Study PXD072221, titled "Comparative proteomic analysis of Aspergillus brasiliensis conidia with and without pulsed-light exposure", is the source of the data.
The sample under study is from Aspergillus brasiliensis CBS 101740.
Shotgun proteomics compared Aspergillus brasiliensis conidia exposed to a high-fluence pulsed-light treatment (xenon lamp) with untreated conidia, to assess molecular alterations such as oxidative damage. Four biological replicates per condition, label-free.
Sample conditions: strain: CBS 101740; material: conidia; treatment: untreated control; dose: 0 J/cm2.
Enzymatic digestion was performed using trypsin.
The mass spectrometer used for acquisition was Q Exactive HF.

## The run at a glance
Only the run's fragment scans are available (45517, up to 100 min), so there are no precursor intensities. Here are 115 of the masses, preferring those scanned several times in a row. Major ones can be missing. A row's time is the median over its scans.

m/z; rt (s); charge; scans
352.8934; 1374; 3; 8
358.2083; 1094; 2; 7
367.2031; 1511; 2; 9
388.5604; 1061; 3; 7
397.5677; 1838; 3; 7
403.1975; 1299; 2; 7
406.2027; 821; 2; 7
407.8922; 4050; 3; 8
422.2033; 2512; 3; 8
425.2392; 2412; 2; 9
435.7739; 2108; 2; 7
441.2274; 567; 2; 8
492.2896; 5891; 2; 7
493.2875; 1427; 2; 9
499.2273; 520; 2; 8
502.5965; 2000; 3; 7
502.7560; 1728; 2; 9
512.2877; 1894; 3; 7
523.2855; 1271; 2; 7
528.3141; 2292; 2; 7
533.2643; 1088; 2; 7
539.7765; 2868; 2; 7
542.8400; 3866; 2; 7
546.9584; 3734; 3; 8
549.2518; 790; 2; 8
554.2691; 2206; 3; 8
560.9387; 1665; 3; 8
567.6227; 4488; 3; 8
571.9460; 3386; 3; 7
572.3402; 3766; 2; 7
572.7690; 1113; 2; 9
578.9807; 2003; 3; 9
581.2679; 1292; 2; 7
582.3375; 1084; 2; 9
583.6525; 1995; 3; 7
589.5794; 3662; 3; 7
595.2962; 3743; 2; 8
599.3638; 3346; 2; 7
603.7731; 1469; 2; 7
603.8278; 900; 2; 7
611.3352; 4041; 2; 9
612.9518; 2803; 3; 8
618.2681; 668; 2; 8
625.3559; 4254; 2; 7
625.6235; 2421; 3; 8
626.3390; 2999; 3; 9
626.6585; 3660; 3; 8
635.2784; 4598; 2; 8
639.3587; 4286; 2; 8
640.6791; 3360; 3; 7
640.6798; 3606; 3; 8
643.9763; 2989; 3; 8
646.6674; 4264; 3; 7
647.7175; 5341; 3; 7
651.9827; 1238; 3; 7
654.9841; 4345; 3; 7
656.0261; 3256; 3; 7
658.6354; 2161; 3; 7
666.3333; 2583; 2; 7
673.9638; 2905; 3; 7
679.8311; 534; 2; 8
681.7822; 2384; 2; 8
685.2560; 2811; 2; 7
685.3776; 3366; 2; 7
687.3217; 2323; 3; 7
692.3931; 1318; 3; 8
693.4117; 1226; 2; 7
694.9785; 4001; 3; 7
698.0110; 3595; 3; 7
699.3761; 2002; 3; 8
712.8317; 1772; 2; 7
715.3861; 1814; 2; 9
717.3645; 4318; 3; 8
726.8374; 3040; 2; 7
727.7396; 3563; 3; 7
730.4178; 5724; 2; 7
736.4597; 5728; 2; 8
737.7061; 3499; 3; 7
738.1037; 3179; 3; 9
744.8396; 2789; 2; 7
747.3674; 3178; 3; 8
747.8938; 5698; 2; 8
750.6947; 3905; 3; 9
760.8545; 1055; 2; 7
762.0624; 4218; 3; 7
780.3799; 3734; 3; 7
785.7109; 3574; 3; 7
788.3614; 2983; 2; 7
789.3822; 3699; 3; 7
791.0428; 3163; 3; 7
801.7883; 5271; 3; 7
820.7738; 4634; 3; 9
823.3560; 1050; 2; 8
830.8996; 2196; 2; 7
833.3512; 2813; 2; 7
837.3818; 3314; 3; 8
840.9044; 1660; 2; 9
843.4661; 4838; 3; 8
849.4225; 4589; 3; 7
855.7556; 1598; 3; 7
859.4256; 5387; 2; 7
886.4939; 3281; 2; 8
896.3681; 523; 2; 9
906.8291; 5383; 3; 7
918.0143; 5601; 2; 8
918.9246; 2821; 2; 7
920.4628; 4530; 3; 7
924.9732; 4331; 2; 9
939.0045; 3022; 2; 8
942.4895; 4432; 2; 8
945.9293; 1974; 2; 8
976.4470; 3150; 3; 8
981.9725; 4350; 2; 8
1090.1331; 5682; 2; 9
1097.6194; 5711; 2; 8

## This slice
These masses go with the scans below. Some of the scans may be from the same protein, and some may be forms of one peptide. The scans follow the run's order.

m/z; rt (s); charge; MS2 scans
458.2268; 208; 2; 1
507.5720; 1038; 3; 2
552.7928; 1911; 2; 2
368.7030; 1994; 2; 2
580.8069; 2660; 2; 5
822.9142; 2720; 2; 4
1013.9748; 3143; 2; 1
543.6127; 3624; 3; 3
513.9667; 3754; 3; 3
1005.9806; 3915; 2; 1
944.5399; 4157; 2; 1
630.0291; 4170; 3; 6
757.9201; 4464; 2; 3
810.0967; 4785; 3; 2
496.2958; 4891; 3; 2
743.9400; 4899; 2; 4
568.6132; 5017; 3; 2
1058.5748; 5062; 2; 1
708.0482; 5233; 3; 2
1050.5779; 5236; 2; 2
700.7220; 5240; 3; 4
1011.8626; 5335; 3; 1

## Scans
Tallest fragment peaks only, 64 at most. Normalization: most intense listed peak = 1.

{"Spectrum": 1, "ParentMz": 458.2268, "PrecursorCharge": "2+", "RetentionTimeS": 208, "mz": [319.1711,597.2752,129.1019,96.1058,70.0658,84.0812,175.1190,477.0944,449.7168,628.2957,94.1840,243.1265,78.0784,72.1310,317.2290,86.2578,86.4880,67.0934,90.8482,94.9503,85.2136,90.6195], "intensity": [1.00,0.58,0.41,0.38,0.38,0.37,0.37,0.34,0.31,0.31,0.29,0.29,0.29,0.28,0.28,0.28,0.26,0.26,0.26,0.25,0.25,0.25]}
Match: RMPPDGSR
Probability correct: 85%
Source protein: Nephrocystin 3-like N-terminal domain-containing protein (ASPBRDRAFT_162737, A0A1L9U5M6)
Explained peaks:
  70.0658 P immonium
  175.1190 y(1)+
  319.1711 y(3)+
  449.7168 precursor-NH3++
  597.2752 b(5)+
  628.2957 y(6)+

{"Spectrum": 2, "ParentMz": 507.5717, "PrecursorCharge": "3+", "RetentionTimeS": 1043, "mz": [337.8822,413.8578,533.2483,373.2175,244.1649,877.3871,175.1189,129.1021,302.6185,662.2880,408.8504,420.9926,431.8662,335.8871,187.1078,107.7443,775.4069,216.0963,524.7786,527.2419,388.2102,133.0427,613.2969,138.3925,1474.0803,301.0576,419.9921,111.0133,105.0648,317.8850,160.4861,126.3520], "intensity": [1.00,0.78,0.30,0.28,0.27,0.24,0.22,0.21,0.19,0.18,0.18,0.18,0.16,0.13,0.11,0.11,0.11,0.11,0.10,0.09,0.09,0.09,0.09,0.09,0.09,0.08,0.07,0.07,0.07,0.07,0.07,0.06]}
Match: ETVNTVSQEC(cam)PTR
Probability correct: 90%
Source protein: Nephrocystin 3-like N-terminal domain-containing protein (ASPBRDRAFT_162737, A0A1L9U5M6)
Explained peaks:
  133.0427 C(cam) immonium
  175.1189 y(1)+
  373.2175 y(3)+
  527.2419 b(5)-H2O+
  533.2483 y(4)+
  662.2880 y(5)+
  877.3871 y(7)+

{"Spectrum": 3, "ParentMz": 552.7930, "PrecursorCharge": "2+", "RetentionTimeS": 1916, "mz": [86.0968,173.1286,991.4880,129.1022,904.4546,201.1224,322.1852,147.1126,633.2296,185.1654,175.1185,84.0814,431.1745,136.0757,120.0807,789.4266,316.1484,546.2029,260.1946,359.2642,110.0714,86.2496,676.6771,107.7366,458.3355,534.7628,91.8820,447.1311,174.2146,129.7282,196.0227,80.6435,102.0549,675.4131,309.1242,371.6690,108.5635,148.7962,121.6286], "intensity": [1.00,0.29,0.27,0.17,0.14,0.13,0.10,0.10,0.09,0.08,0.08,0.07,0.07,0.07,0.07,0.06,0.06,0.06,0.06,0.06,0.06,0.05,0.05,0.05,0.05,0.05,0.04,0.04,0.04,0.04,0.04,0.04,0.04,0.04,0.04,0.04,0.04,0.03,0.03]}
Match: LSDIGEETLK
Probability correct: 99%
Source protein: Uncharacterized protein (ASPBRDRAFT_45024, A0A1L9UGG7)
Explained peaks:
  84.0814 K-NH3 immonium
  86.0968 L/I immonium
  102.0549 E immonium
  129.1022 y(1)-H2O+
  147.1126 y(1)+
  173.1286 a(2)+
  201.1224 b(2)+
  260.1946 y(2)+
  316.1484 b(3)+
  789.4266 y(7)+
  904.4546 y(8)+
  991.4880 y(9)+

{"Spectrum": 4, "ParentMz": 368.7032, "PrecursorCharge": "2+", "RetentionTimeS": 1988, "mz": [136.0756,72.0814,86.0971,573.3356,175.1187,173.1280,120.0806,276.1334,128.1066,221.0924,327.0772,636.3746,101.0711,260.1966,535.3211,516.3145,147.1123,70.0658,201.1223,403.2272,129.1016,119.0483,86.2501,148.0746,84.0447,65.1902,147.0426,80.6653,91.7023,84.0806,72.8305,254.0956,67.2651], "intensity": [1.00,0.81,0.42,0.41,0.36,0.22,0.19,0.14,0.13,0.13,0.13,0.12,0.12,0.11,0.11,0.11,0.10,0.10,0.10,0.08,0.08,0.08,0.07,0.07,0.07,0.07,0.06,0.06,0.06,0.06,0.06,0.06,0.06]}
Match: YGQGLAK
Probability correct: 25%
Source protein: Uncharacterized protein (ASPBRDRAFT_208746, A0A1L9UEI3), if the peptide is right
Explained peaks:
  84.0447 Q-NH3 immonium
  84.0806 K-NH3 immonium
  86.0971 L/I immonium
  101.0711 Q immonium
  129.1016 y(1)-H2O+
  136.0756 Y immonium
  147.1123 y(1)+
  201.1223 y(2)-NH3+
  221.0924 b(2)+
  516.3145 y(5)+
  573.3356 y(6)+

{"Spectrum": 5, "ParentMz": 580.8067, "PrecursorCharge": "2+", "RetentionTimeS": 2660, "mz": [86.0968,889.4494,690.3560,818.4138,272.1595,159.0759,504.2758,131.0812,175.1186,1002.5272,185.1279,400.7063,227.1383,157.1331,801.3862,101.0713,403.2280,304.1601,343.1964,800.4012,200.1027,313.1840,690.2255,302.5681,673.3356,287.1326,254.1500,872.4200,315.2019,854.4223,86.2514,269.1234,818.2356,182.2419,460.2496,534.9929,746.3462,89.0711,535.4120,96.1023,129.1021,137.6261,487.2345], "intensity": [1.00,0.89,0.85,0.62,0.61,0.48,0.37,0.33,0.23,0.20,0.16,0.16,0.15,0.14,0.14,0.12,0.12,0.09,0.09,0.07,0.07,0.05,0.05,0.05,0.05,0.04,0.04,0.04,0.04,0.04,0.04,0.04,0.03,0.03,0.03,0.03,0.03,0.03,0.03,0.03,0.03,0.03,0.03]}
Match: SALAQWTVER
Probability correct: 99%
Source protein: Nephrocystin 3-like N-terminal domain-containing protein (ASPBRDRAFT_162737, A0A1L9U5M6)
Explained peaks:
  86.0968 L/I immonium
  101.0713 Q immonium
  131.0812 a(2)+
  157.1331 internal-AL-CO
  159.0759 b(2)+
  175.1186 y(1)+
  185.1279 internal-AL
  200.1027 internal-AQ
  254.1500 b(3)-H2O+
  272.1595 b(3)+
  287.1326 y(2)-NH3+
  304.1601 y(2)+
  313.1840 internal-LAQ
  315.2019 a(4)+
  343.1964 b(4)+
  400.7063 y(6)-H2O++
  403.2280 y(3)+
  504.2758 y(4)+
  690.3560 y(5)+
  800.4012 y(6)-H2O+
  801.3862 y(6)-NH3+
  818.4138 y(6)+
  872.4200 y(7)-NH3+
  889.4494 y(7)+
  1002.5272 y(8)+

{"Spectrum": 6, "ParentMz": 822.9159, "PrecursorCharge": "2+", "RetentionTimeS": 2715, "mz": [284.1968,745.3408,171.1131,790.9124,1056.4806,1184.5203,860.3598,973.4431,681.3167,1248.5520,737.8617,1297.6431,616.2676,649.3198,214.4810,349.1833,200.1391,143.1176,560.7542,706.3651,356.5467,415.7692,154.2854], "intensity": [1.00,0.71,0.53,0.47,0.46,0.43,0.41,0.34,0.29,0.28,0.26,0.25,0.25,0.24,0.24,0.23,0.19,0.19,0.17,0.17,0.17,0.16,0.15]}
Match: GILIQM(ox)LDHC(cam)VSSR
Probability correct: 99%
Source protein: Nephrocystin 3-like N-terminal domain-containing protein (ASPBRDRAFT_162737, A0A1L9U5M6)
Explained peaks:
  143.1176 a(2)+
  171.1131 b(2)+
  284.1968 b(3)+
  349.1833 y(3)+
  560.7542 y(9)++
  616.2676 y(10)-NH3++
  649.3198 y(11)-CH4SO++
  681.3167 y(11)++
  737.8617 y(12)++
  745.3408 y(6)+
  790.9124 precursor-CH4SO++
  860.3598 y(7)+
  973.4431 y(8)+
  1248.5520 y(10)+

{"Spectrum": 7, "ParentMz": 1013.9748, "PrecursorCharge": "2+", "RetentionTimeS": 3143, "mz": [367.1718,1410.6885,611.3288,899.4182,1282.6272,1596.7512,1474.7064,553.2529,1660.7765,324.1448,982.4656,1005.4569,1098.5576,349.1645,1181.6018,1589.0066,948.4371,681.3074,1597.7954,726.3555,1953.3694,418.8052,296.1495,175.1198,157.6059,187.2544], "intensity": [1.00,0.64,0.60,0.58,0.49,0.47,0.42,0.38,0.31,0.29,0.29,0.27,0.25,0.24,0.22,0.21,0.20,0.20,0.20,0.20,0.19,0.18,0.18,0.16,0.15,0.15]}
Match: TQHWQTM(ox)TTAVDAAFFR
Probability correct: 99%
Source protein: Nephrocystin 3-like N-terminal domain-containing protein (ASPBRDRAFT_162737, A0A1L9U5M6)
Explained peaks:
  175.1198 y(1)+
  296.1495 internal-HW-CO
  324.1448 internal-HW
  349.1645 b(3)-H2O+
  367.1718 b(3)+
  553.2529 b(4)+
  611.3288 y(5)+
  681.3074 b(5)+
  726.3555 y(6)+
  899.4182 y(15)++
  1005.4569 precursor-NH3++
  1098.5576 y(10)+
  1474.7064 y(13)+
  1660.7765 y(14)+

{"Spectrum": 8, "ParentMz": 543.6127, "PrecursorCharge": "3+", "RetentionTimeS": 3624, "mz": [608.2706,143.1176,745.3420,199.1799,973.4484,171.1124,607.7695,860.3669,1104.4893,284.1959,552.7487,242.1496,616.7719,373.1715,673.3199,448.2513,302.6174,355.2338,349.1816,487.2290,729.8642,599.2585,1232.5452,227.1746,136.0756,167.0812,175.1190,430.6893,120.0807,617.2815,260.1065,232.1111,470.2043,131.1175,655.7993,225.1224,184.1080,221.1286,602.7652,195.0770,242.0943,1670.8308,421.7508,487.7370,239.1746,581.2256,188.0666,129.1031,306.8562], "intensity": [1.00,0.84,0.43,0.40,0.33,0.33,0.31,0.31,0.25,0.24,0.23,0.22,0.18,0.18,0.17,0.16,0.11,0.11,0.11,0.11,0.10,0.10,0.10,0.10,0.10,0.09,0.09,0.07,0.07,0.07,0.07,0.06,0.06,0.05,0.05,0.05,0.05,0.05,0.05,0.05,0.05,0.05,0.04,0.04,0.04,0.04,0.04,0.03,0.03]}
Against scan 6, this peptide measures about 16.00 Da lighter. Shared peaks include that scan's b(2)+, b(3)+, y(3)+, y(6)+, y(7)+ and y(8)+. Shifted by that mass, divided by the ion's charge: that scan's y(9)++ to 552.7487, y(10)+ to 1232.5452, y(11)++ to 673.3199, y(12)++ to 729.8642.
Match: GILIQMLDHC(cam)VSSR
Probability correct: 99%
Source protein: Nephrocystin 3-like N-terminal domain-containing protein (ASPBRDRAFT_162737, A0A1L9U5M6)
Explained peaks:
  143.1176 a(2)+
  171.1124 b(2)+
  175.1190 y(1)+
  199.1799 internal-IL-CO
  227.1746 internal-IL
  232.1111 internal-QM-CO
  242.1496 internal-IQ
  260.1065 internal-QM
  284.1959 b(3)+
  349.1816 y(3)+
  355.2338 internal-LIQ
  373.1715 y(6)++
  430.6893 y(7)++
  448.2513 y(4)+
  487.2290 y(8)++
  552.7487 y(9)++
  607.7695 y(10)-H2O++
  616.7719 y(10)++
  673.3199 y(11)++
  729.8642 y(12)++
  745.3420 y(6)+
  860.3669 y(7)+
  973.4484 y(8)+
  1104.4893 y(9)+
  1232.5452 y(10)+

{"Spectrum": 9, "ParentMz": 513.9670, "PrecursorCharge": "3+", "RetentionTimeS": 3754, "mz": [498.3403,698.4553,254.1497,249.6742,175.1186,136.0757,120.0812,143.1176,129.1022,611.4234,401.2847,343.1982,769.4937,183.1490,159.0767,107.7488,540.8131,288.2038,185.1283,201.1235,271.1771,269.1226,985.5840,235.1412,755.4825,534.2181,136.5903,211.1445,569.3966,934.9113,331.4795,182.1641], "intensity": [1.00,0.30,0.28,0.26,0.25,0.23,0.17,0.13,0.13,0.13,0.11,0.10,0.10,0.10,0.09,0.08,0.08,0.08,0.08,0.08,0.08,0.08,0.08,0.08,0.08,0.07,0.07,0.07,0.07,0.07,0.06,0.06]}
Match: GTLAVNGGTASLPILR
Probability correct: 99%
Source protein: Nephrocystin 3-like N-terminal domain-containing protein (ASPBRDRAFT_162737, A0A1L9U5M6)
Explained peaks:
  159.0767 b(2)+
  175.1186 y(1)+
  183.1490 internal-LP-CO
  185.1283 internal-LA
  201.1235 internal-SL
  211.1445 internal-LP
  249.6742 y(4)++
  254.1497 b(3)-H2O+
  271.1771 y(2)-NH3+
  288.2038 y(2)+
  343.1982 b(4)+
  401.2847 y(3)+
  498.3403 y(4)+
  540.8131 y(11)-H2O++
  611.4234 y(5)+
  698.4553 y(6)+
  769.4937 y(7)+

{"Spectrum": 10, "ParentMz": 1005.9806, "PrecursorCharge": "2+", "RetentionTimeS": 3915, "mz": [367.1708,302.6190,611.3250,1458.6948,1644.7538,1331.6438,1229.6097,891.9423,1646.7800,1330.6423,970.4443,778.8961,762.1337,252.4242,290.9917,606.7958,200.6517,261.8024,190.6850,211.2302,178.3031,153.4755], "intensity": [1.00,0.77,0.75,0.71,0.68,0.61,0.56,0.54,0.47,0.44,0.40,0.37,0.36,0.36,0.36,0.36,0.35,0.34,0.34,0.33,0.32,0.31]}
Compared with scan 7, the neutral mass is about 15.99 Da lighter. The peaks in common include that scan's b(3)+ and y(5)+. Moved by the same mass: scan 7's y(13)+ to 1458.6948, y(14)+ to 1644.7538.
Match: TQHWQTMTTAVDAAFFR
Probability correct: 90%
Source protein: Nephrocystin 3-like N-terminal domain-containing protein (ASPBRDRAFT_162737, A0A1L9U5M6)
Explained peaks:
  367.1708 b(3)+
  606.7958 y(11)-NH3++
  611.3250 y(5)+
  1229.6097 y(11)+
  1330.6423 y(12)+
  1331.6438 y(12)+ iso1
  1458.6948 y(13)+
  1644.7538 y(14)+

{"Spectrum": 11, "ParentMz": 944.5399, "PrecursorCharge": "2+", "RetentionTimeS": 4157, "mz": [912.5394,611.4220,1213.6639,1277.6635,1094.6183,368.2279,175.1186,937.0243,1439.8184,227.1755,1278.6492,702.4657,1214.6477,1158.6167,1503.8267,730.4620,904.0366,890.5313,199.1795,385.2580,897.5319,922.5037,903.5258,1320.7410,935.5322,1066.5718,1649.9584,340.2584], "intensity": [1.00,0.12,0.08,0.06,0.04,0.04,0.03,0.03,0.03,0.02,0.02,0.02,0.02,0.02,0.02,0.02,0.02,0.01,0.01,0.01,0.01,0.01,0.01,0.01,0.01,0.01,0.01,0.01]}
Match: LIIFSRPM(ox)STDLLPIR
Probability correct: 90%
Source protein: Nephrocystin 3-like N-terminal domain-containing protein (ASPBRDRAFT_162737, A0A1L9U5M6)
Explained peaks:
  175.1186 y(1)+
  199.1795 a(2)+
  227.1755 b(2)+
  340.2584 b(3)+
  368.2279 y(3)-NH3+
  385.2580 y(3)+
  611.4220 y(5)+
  702.4657 a(6)+
  730.4620 b(6)+
  912.5394 precursor-CH4SO++
  935.5322 precursor-H2O++
  1094.6183 y(10)-CH4SO+
  1158.6167 y(10)+
  1213.6639 b(11)-CH4SO+
  1277.6635 b(11)+
  1439.8184 b(13)-CH4SO+
  1503.8267 b(13)+
  1649.9584 b(15)-CH4SO+

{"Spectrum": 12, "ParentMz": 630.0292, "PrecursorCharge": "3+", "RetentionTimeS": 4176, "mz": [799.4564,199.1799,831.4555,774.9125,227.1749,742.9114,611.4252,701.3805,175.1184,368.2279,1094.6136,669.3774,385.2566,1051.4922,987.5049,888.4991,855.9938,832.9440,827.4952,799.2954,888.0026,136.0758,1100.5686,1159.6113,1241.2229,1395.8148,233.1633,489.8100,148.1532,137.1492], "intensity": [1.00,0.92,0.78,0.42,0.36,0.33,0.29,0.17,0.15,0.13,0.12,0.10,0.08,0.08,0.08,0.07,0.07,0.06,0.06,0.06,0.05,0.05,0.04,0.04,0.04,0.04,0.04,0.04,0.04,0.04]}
The same neutral mass as scan 11, in a different charge state and at about the same time. The peaks in common include that scan's b(2)+, y(1)+, y(3)+ and y(5)+.
Match: LIIFSRPM(ox)STDLLPIR
Probability correct: 99%
Source protein: Nephrocystin 3-like N-terminal domain-containing protein (ASPBRDRAFT_162737, A0A1L9U5M6)
Explained peaks:
  175.1184 y(1)+
  199.1799 a(2)+
  227.1749 b(2)+
  368.2279 y(3)-NH3+
  385.2566 y(3)+
  611.4252 y(5)+
  669.3774 y(12)-CH4SO++
  701.3805 y(12)++
  742.9114 y(13)-CH4SO++
  774.9125 y(13)++
  799.4564 y(14)-CH4SO++
  827.4952 y(7)+
  831.4555 y(14)++
  855.9938 y(15)-CH4SO++
  888.0026 y(15)++
  888.4991 y(15)++ iso1
  1094.6136 y(10)-CH4SO+

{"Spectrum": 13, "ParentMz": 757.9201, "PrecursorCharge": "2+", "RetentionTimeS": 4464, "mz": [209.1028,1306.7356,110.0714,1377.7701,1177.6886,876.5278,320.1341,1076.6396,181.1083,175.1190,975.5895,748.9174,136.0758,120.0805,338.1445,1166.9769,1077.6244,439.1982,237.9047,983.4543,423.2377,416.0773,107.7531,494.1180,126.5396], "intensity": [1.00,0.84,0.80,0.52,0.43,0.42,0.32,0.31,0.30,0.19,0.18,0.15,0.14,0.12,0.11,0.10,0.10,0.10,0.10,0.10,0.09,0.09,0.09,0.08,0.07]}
Match: HAETTVSAFLGLLR
Probability correct: 99%
Source protein: Nephrocystin 3-like N-terminal domain-containing protein (ASPBRDRAFT_162737, A0A1L9U5M6)
Explained peaks:
  110.0714 H immonium
  120.0805 F immonium
  175.1190 y(1)+
  181.1083 a(2)+
  209.1028 b(2)+
  320.1341 b(3)-H2O+
  338.1445 b(3)+
  439.1982 b(4)+
  748.9174 precursor-H2O++
  876.5278 y(8)+
  975.5895 y(9)+
  1076.6396 y(10)+
  1177.6886 y(11)+
  1306.7356 y(12)+
  1377.7701 y(13)+

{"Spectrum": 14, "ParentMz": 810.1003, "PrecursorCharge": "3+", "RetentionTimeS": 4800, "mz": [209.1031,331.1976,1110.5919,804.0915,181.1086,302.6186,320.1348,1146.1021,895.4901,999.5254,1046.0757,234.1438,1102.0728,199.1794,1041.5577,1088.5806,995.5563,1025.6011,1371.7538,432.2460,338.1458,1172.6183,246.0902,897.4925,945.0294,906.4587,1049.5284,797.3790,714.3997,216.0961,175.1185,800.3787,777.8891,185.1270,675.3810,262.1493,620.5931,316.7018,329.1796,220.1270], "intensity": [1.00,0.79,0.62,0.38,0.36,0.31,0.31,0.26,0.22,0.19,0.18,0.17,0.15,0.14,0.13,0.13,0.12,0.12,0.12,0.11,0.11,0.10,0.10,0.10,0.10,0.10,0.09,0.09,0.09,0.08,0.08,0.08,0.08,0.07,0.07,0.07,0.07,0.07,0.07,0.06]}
Relative to scan 13, this peptide measures about 913.45 Da heavier. The peaks in common include that scan's b(2)+ and b(3)+. Moved by the same mass: scan 13's y(1)+ to 1088.5806 (y(10)+ here).
Match: HAETTVSAFLGLLRDTVANTPSK
Probability correct: 99%
Source protein: Nephrocystin 3-like N-terminal domain-containing protein (ASPBRDRAFT_162737, A0A1L9U5M6)
Explained peaks:
  181.1086 a(2)+
  209.1031 b(2)+
  216.0961 internal-NT
  234.1438 y(2)+
  320.1348 b(3)-H2O+
  331.1976 y(3)+
  338.1458 b(3)+
  432.2460 y(4)+
  797.3790 b(8)+
  804.0915 precursor-H2O+++
  895.4901 y(17)++
  897.4925 b(17)-H2O++
  945.0294 y(18)++
  995.5563 y(19)++
  1046.0757 y(20)++
  1088.5806 y(10)+
  1102.0728 y(21)-NH3++
  1110.5919 y(21)++
  1146.1021 y(22)++
  1371.7538 y(13)+

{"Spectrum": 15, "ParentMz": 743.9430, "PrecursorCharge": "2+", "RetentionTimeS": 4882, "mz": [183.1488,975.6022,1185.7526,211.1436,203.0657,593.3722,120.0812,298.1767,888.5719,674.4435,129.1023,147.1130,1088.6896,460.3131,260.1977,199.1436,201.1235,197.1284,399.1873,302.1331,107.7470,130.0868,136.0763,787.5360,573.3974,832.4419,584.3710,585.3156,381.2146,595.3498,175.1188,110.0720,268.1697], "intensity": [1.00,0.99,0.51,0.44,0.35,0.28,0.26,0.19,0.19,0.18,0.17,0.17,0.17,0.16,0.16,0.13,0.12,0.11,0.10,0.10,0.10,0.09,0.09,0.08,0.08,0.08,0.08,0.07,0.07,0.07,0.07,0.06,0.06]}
Match: SDVPISTLTLSILK
Probability correct: 99%
Source protein: Nephrocystin 3-like N-terminal domain-containing protein (ASPBRDRAFT_162737, A0A1L9U5M6)
Explained peaks:
  129.1023 y(1)-H2O+
  130.0868 y(1)-NH3+
  147.1130 y(1)+
  183.1488 internal-PI-CO
  197.1284 internal-VP
  201.1235 internal-IS
  203.0657 b(2)+
  211.1436 internal-PI
  260.1977 y(2)+
  298.1767 internal-PIS
  302.1331 b(3)+
  399.1873 b(4)+
  460.3131 y(4)+
  573.3974 y(5)+
  584.3710 y(11)-H2O++
  593.3722 y(11)++
  674.4435 y(6)+
  787.5360 y(7)+
  888.5719 y(8)+
  975.6022 y(9)+
  1088.6896 y(10)+
  1185.7526 y(11)+

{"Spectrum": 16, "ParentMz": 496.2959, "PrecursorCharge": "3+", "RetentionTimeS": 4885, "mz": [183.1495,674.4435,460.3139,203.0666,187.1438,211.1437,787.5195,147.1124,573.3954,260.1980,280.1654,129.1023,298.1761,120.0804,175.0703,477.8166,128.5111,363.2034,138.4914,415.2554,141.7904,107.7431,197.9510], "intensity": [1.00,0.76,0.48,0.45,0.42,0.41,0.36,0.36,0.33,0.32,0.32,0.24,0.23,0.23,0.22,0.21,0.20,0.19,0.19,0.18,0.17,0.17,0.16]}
The same neutral mass as scan 15, at another charge and at about the same time. The peaks in common include scan 15's b(2)+, y(1)+, y(2)+, y(4)+, y(5)+, y(6)+ and y(7)+.
Match: SDVPISTLTLSILK
Probability correct: 99%
Source protein: Nephrocystin 3-like N-terminal domain-containing protein (ASPBRDRAFT_162737, A0A1L9U5M6)
Explained peaks:
  129.1023 y(1)-H2O+
  147.1124 y(1)+
  175.0703 a(2)+
  183.1495 internal-PI-CO
  187.1438 y(3)++
  203.0666 b(2)+
  211.1437 internal-PI
  260.1980 y(2)+
  280.1654 internal-PIS-H2O
  298.1761 internal-PIS
  415.2554 internal-ISTL
  460.3139 y(4)+
  573.3954 y(5)+
  674.4435 y(6)+
  787.5195 y(7)+

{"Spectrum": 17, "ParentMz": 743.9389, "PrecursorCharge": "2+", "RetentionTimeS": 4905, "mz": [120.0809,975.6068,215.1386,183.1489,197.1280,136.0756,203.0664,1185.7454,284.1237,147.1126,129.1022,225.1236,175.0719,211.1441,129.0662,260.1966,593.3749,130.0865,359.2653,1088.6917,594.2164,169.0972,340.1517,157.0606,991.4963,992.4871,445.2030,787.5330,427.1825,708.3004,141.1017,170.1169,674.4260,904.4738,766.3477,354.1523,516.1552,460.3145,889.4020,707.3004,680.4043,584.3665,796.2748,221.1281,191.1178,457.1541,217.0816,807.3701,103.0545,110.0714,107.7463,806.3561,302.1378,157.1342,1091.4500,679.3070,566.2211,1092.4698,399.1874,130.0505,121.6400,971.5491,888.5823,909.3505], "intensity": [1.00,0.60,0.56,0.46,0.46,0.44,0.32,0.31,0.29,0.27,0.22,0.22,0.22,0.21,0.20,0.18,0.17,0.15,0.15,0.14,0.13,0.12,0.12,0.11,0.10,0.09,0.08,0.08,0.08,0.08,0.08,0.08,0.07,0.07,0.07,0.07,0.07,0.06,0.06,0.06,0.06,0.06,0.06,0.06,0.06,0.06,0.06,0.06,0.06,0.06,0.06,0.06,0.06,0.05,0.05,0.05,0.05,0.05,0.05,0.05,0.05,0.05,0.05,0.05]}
Same neutral mass as scan 16, in a different charge state and at about the same time. Shared peaks include that scan's b(2)+, y(1)+, y(2)+, y(4)+ and y(7)+.
Match: SDVPISTLTLSILK
Probability correct: 99%
Source protein: Nephrocystin 3-like N-terminal domain-containing protein (ASPBRDRAFT_162737, A0A1L9U5M6)
Explained peaks:
  129.1022 y(1)-H2O+
  130.0865 y(1)-NH3+
  147.1126 y(1)+
  175.0719 a(2)+
  203.0664 b(2)+
  260.1966 y(2)+
  284.1237 b(3)-H2O+
  302.1378 b(3)+
  399.1874 b(4)+
  460.3145 y(4)+
  584.3665 y(11)-H2O++
  593.3749 y(11)++
  787.5330 y(7)+
  888.5823 y(8)+
  975.6068 y(9)+
  1088.6917 y(10)+
  1185.7454 y(11)+

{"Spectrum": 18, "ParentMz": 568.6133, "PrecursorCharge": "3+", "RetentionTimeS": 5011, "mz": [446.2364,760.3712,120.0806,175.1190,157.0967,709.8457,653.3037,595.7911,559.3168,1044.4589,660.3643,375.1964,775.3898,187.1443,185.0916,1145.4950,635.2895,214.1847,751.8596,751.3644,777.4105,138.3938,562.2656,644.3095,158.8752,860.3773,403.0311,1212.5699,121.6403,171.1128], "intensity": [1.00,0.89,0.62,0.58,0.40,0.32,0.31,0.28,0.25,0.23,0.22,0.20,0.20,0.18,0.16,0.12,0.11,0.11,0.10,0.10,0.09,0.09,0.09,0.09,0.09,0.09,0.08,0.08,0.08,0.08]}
Match: SPTLDVFFDTIAAER with a sodium ion in place of a proton (+21.982 Da) (unlocalised)
Probability correct: 90%
Source protein: Nephrocystin 3-like N-terminal domain-containing protein (ASPBRDRAFT_162737, A0A1L9U5M6)
Explained peaks:
  120.0806 F immonium
  157.0967 a(2)+
  175.1190 y(1)+
  185.0916 b(2)+
  375.1964 y(3)+
  446.2364 y(4)+
  559.3168 y(5)+
  653.3037 y(11)++
  660.3643 y(6)+
  709.8457 y(12)++
  751.3644 y(13)-H2O++
  751.8596 y(13)-NH3++
  760.3712 y(13)++
  775.3898 y(7)+
  1044.4589 b(9)+

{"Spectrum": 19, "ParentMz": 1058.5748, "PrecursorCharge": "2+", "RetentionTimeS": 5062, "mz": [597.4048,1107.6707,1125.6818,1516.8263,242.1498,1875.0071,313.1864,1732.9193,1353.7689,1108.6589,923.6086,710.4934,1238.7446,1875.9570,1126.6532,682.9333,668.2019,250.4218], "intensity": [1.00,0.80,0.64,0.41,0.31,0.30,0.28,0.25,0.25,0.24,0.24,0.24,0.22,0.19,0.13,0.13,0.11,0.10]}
Match: LQAASEYDIW(ox)NVIPIVIR
Probability correct: 90%
Source protein: Nephrocystin 3-like N-terminal domain-containing protein (ASPBRDRAFT_162737, A0A1L9U5M6)
Explained peaks:
  242.1498 b(2)+
  313.1864 b(3)+
  597.4048 y(5)+
  710.4934 y(6)+
  923.6086 y(8)+
  1108.6589 y(9)-NH3+
  1125.6818 y(9)+
  1238.7446 y(10)+
  1353.7689 y(11)+
  1516.8263 y(12)+
  1732.9193 y(14)+
  1875.0071 y(16)+

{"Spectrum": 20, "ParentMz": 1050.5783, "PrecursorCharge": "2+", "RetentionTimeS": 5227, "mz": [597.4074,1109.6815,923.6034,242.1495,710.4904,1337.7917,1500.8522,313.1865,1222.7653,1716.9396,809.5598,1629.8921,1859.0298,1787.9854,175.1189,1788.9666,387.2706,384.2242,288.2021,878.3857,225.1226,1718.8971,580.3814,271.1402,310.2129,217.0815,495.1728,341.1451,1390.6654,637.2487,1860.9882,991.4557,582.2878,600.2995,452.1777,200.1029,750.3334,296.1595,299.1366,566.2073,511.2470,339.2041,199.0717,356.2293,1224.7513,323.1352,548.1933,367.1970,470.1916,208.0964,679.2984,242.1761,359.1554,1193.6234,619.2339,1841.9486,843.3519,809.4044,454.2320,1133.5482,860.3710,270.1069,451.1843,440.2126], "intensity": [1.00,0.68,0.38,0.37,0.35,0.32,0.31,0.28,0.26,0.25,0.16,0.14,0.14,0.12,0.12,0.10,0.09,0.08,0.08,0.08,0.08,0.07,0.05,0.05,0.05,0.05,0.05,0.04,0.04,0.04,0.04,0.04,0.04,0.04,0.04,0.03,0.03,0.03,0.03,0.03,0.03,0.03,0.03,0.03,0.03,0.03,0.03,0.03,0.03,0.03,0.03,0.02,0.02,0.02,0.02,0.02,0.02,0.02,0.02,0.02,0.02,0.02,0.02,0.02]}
Against scan 19, the neutral mass is about 15.99 Da lighter. Shared peaks include scan 19's b(2)+, b(3)+, y(5)+, y(6)+ and y(8)+. Shifted by that mass: that scan's y(9)+ to 1109.6815, y(10)+ to 1222.7653, y(11)+ to 1337.7917, y(12)+ to 1500.8522, y(14)+ to 1716.9396.
Match: LQAASEYDIWNVIPIVIR
Probability correct: 99%
Source protein: Nephrocystin 3-like N-terminal domain-containing protein (ASPBRDRAFT_162737, A0A1L9U5M6)
Explained peaks:
  175.1189 y(1)+
  199.0717 internal-SE-H2O
  200.1029 internal-QA
  217.0815 internal-SE
  225.1226 b(2)-NH3+
  242.1495 b(2)+
  271.1402 internal-QAA
  288.2021 y(2)+
  296.1595 b(3)-NH3+
  310.2129 internal-VIP
  313.1865 b(3)+
  356.2293 a(4)+
  359.1554 internal-AASE
  367.1970 b(4)-NH3+
  384.2242 b(4)+
  387.2706 y(3)+
  451.1843 internal-ASEY
  454.2320 b(5)-NH3+
  495.1728 internal-SEYD
  580.3814 y(5)-NH3+
  582.2878 b(6)-H2O+
  597.4074 y(5)+
  600.2995 b(6)+
  710.4904 y(6)+
  809.5598 y(7)+
  860.3710 b(8)-H2O+
  878.3857 b(8)+
  923.6034 y(8)+
  1109.6815 y(9)+
  1222.7653 y(10)+
  1337.7917 y(11)+
  1390.6654 b(12)+
  1500.8522 y(12)+
  1629.8921 y(13)+
  1716.9396 y(14)+

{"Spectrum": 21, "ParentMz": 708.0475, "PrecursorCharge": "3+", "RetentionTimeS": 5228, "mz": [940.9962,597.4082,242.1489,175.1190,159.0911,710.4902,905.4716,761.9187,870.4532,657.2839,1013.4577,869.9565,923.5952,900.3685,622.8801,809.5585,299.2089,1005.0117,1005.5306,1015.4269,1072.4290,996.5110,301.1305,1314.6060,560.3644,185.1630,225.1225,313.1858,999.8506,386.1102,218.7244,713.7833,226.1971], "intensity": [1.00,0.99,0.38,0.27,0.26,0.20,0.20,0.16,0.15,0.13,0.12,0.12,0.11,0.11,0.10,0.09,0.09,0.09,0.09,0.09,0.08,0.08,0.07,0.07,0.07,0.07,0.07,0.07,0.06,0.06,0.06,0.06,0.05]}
Against scan 20, the neutral mass is about 21.98 Da heavier. Shared peaks include scan 20's b(2)+, b(3)+, y(1)+, y(5)+, y(6)+, y(7)+ and y(8)+. Moved by the same mass: that scan's b(8)+ to 900.3685.
Match: LQAASEYDIWNVIPIVIR + a sodium ion in place of a proton (+21.982 Da) (site open)
Probability correct: 90%
Source protein: Nephrocystin 3-like N-terminal domain-containing protein (ASPBRDRAFT_162737, A0A1L9U5M6)
Explained peaks:
  159.0911 W immonium
  175.1190 y(1)+
  225.1225 b(2)-NH3+
  242.1489 b(2)+
  299.2089 y(5)++
  301.1305 internal-WN
  313.1858 b(3)+
  597.4082 y(5)+
  710.4902 y(6)+
  761.9187 y(12)++
  809.5585 y(7)+
  869.9565 y(14)++
  870.4532 y(14)++ iso1
  900.3685 b(8)+
  905.4716 y(15)++
  923.5952 y(8)+
  940.9962 y(16)++
  996.5110 y(17)-NH3++
  1005.0117 y(17)++
  1013.4577 b(9)+

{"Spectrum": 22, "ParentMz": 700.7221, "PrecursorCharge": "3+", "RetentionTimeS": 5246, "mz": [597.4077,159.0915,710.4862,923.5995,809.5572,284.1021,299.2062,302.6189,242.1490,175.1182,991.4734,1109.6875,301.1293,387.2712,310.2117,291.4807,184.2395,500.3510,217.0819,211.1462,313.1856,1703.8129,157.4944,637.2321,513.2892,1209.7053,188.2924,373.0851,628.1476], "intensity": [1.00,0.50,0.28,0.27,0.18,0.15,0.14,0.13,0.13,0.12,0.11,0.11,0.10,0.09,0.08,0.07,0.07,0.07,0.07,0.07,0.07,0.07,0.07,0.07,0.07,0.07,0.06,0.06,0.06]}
Same neutral mass as scan 20, at another charge and at about the same time. Shared peaks include scan 20's b(3)+, y(1)+, y(3)+, y(5)+, y(6)+, y(7)+, y(8)+ and y(9)+.
Match: LQAASEYDIWNVIPIVIR
Probability correct: 99%
Source protein: Nephrocystin 3-like N-terminal domain-containing protein (ASPBRDRAFT_162737, A0A1L9U5M6)
Explained peaks:
  159.0915 W immonium
  175.1182 y(1)+
  217.0819 internal-SE
  242.1490 b(2)+
  299.2062 y(5)++
  301.1293 internal-WN
  310.2117 internal-VIP
  313.1856 b(3)+
  387.2712 y(3)+
  500.3510 y(4)+
  597.4077 y(5)+
  710.4862 y(6)+
  809.5572 y(7)+
  923.5995 y(8)+
  991.4734 b(9)+
  1109.6875 y(9)+

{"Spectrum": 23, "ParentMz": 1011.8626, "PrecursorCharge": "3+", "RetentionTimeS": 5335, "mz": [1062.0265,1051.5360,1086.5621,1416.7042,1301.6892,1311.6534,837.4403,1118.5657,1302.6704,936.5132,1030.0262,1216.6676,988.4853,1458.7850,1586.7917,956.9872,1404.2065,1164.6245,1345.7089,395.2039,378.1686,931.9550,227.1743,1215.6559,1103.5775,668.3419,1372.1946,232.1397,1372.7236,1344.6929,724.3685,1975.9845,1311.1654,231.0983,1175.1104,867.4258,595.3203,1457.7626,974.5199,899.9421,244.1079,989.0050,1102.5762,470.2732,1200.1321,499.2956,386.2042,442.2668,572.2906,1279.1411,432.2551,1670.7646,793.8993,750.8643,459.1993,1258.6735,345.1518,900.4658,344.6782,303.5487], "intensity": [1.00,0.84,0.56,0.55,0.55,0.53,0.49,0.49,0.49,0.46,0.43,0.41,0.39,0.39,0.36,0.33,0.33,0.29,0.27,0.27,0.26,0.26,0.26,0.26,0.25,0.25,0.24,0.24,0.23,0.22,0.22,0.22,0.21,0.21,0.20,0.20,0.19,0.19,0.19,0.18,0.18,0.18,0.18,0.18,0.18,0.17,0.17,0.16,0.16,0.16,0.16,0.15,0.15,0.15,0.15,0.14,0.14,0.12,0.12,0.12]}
Match: LIWGTNLLFLEM(ox)GIDHIDVLESLYGR
Probability correct: 99%
Source protein: Nephrocystin 3-like N-terminal domain-containing protein (ASPBRDRAFT_162737, A0A1L9U5M6)
Explained peaks:
  227.1743 b(2)+
  232.1397 y(2)+
  244.1079 internal-WG
  386.2042 internal-GTNL
  395.2039 y(3)+
  442.2668 internal-TNLL
  459.1993 internal-WGTN
  470.2732 b(4)+
  595.3203 y(5)+
  668.3419 b(6)-NH3+
  724.3685 y(6)+
  793.8993 y(14)++
  837.4403 y(7)+
  867.4258 y(15)++
  931.9550 y(16)++
  936.5132 y(8)+
  988.4853 y(17)++
  1030.0262 y(18)-CH4SO++
  1051.5360 y(9)+
  1062.0265 y(18)++
  1086.5621 y(19)-CH4SO++
  1118.5657 y(19)++
  1164.6245 y(10)+
  1175.1104 y(20)++
  1301.6892 y(11)+
  1302.6704 y(23)-NH3++
  1311.1654 y(23)++
  1404.2065 y(24)++
  1416.7042 y(12)+
  1586.7917 y(14)+
  1975.9845 y(17)+

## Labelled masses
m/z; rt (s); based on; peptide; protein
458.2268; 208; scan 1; RMPPDGSR; Nephrocystin 3-like N-terminal domain-containing protein (A0A1L9U5M6)
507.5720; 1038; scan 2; ETVNTVSQEC(cam)PTR; Nephrocystin 3-like N-terminal domain-containing protein (A0A1L9U5M6)
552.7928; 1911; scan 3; LSDIGEETLK; Uncharacterized protein (A0A1L9UGG7)
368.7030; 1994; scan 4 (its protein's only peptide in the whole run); YGQGLAK (only a guess); Uncharacterized protein (A0A1L9UEI3), if the peptide is right (rests on one peptide)
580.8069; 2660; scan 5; SALAQWTVER; Nephrocystin 3-like N-terminal domain-containing protein (A0A1L9U5M6)
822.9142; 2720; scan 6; GILIQM(ox)LDHC(cam)VSSR; Nephrocystin 3-like N-terminal domain-containing protein (A0A1L9U5M6)
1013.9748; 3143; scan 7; TQHWQTM(ox)TTAVDAAFFR; Nephrocystin 3-like N-terminal domain-containing protein (A0A1L9U5M6)
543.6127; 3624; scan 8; GILIQMLDHC(cam)VSSR; Nephrocystin 3-like N-terminal domain-containing protein (A0A1L9U5M6)
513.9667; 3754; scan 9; GTLAVNGGTASLPILR; Nephrocystin 3-like N-terminal domain-containing protein (A0A1L9U5M6)
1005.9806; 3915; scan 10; TQHWQTMTTAVDAAFFR; Nephrocystin 3-like N-terminal domain-containing protein (A0A1L9U5M6)
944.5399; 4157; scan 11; LIIFSRPM(ox)STDLLPIR; Nephrocystin 3-like N-terminal domain-containing protein (A0A1L9U5M6)
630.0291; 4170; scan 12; LIIFSRPM(ox)STDLLPIR; Nephrocystin 3-like N-terminal domain-containing protein (A0A1L9U5M6)
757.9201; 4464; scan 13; HAETTVSAFLGLLR; Nephrocystin 3-like N-terminal domain-containing protein (A0A1L9U5M6)
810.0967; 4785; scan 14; HAETTVSAFLGLLRDTVANTPSK; Nephrocystin 3-like N-terminal domain-containing protein (A0A1L9U5M6)
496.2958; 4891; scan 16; SDVPISTLTLSILK; Nephrocystin 3-like N-terminal domain-containing protein (A0A1L9U5M6)
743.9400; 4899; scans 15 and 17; SDVPISTLTLSILK; Nephrocystin 3-like N-terminal domain-containing protein (A0A1L9U5M6)
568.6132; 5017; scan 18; SPTLDVFFDTIAAER, carrying a sodium ion in place of a proton (+21.982 Da) at an undetermined site; Nephrocystin 3-like N-terminal domain-containing protein (A0A1L9U5M6)
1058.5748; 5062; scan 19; LQAASEYDIW(ox)NVIPIVIR; Nephrocystin 3-like N-terminal domain-containing protein (A0A1L9U5M6)
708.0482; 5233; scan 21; LQAASEYDIWNVIPIVIR and a sodium ion in place of a proton (+21.982 Da), position not fixed by the fragments; Nephrocystin 3-like N-terminal domain-containing protein (A0A1L9U5M6)
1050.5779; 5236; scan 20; LQAASEYDIWNVIPIVIR; Nephrocystin 3-like N-terminal domain-containing protein (A0A1L9U5M6)
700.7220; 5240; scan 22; LQAASEYDIWNVIPIVIR; Nephrocystin 3-like N-terminal domain-containing protein (A0A1L9U5M6)
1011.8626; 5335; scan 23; LIWGTNLLFLEM(ox)GIDHIDVLESLYGR; Nephrocystin 3-like N-terminal domain-containing protein (A0A1L9U5M6)

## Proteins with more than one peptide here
- Scans 1, 2, 5, 6, 7, 8, 9, 10, 11, 12, 13, 14, 15, 16, 17, 18, 19, 20, 21, 22 and 23: 13 peptides of Nephrocystin 3-like N-terminal domain-containing protein (ASPBRDRAFT_162737, A0A1L9U5M6). These scans cover residues 8-36, 48-62, 65-72, 107-132, 184-200, 289-344 and 400-438 of its 2001 residues.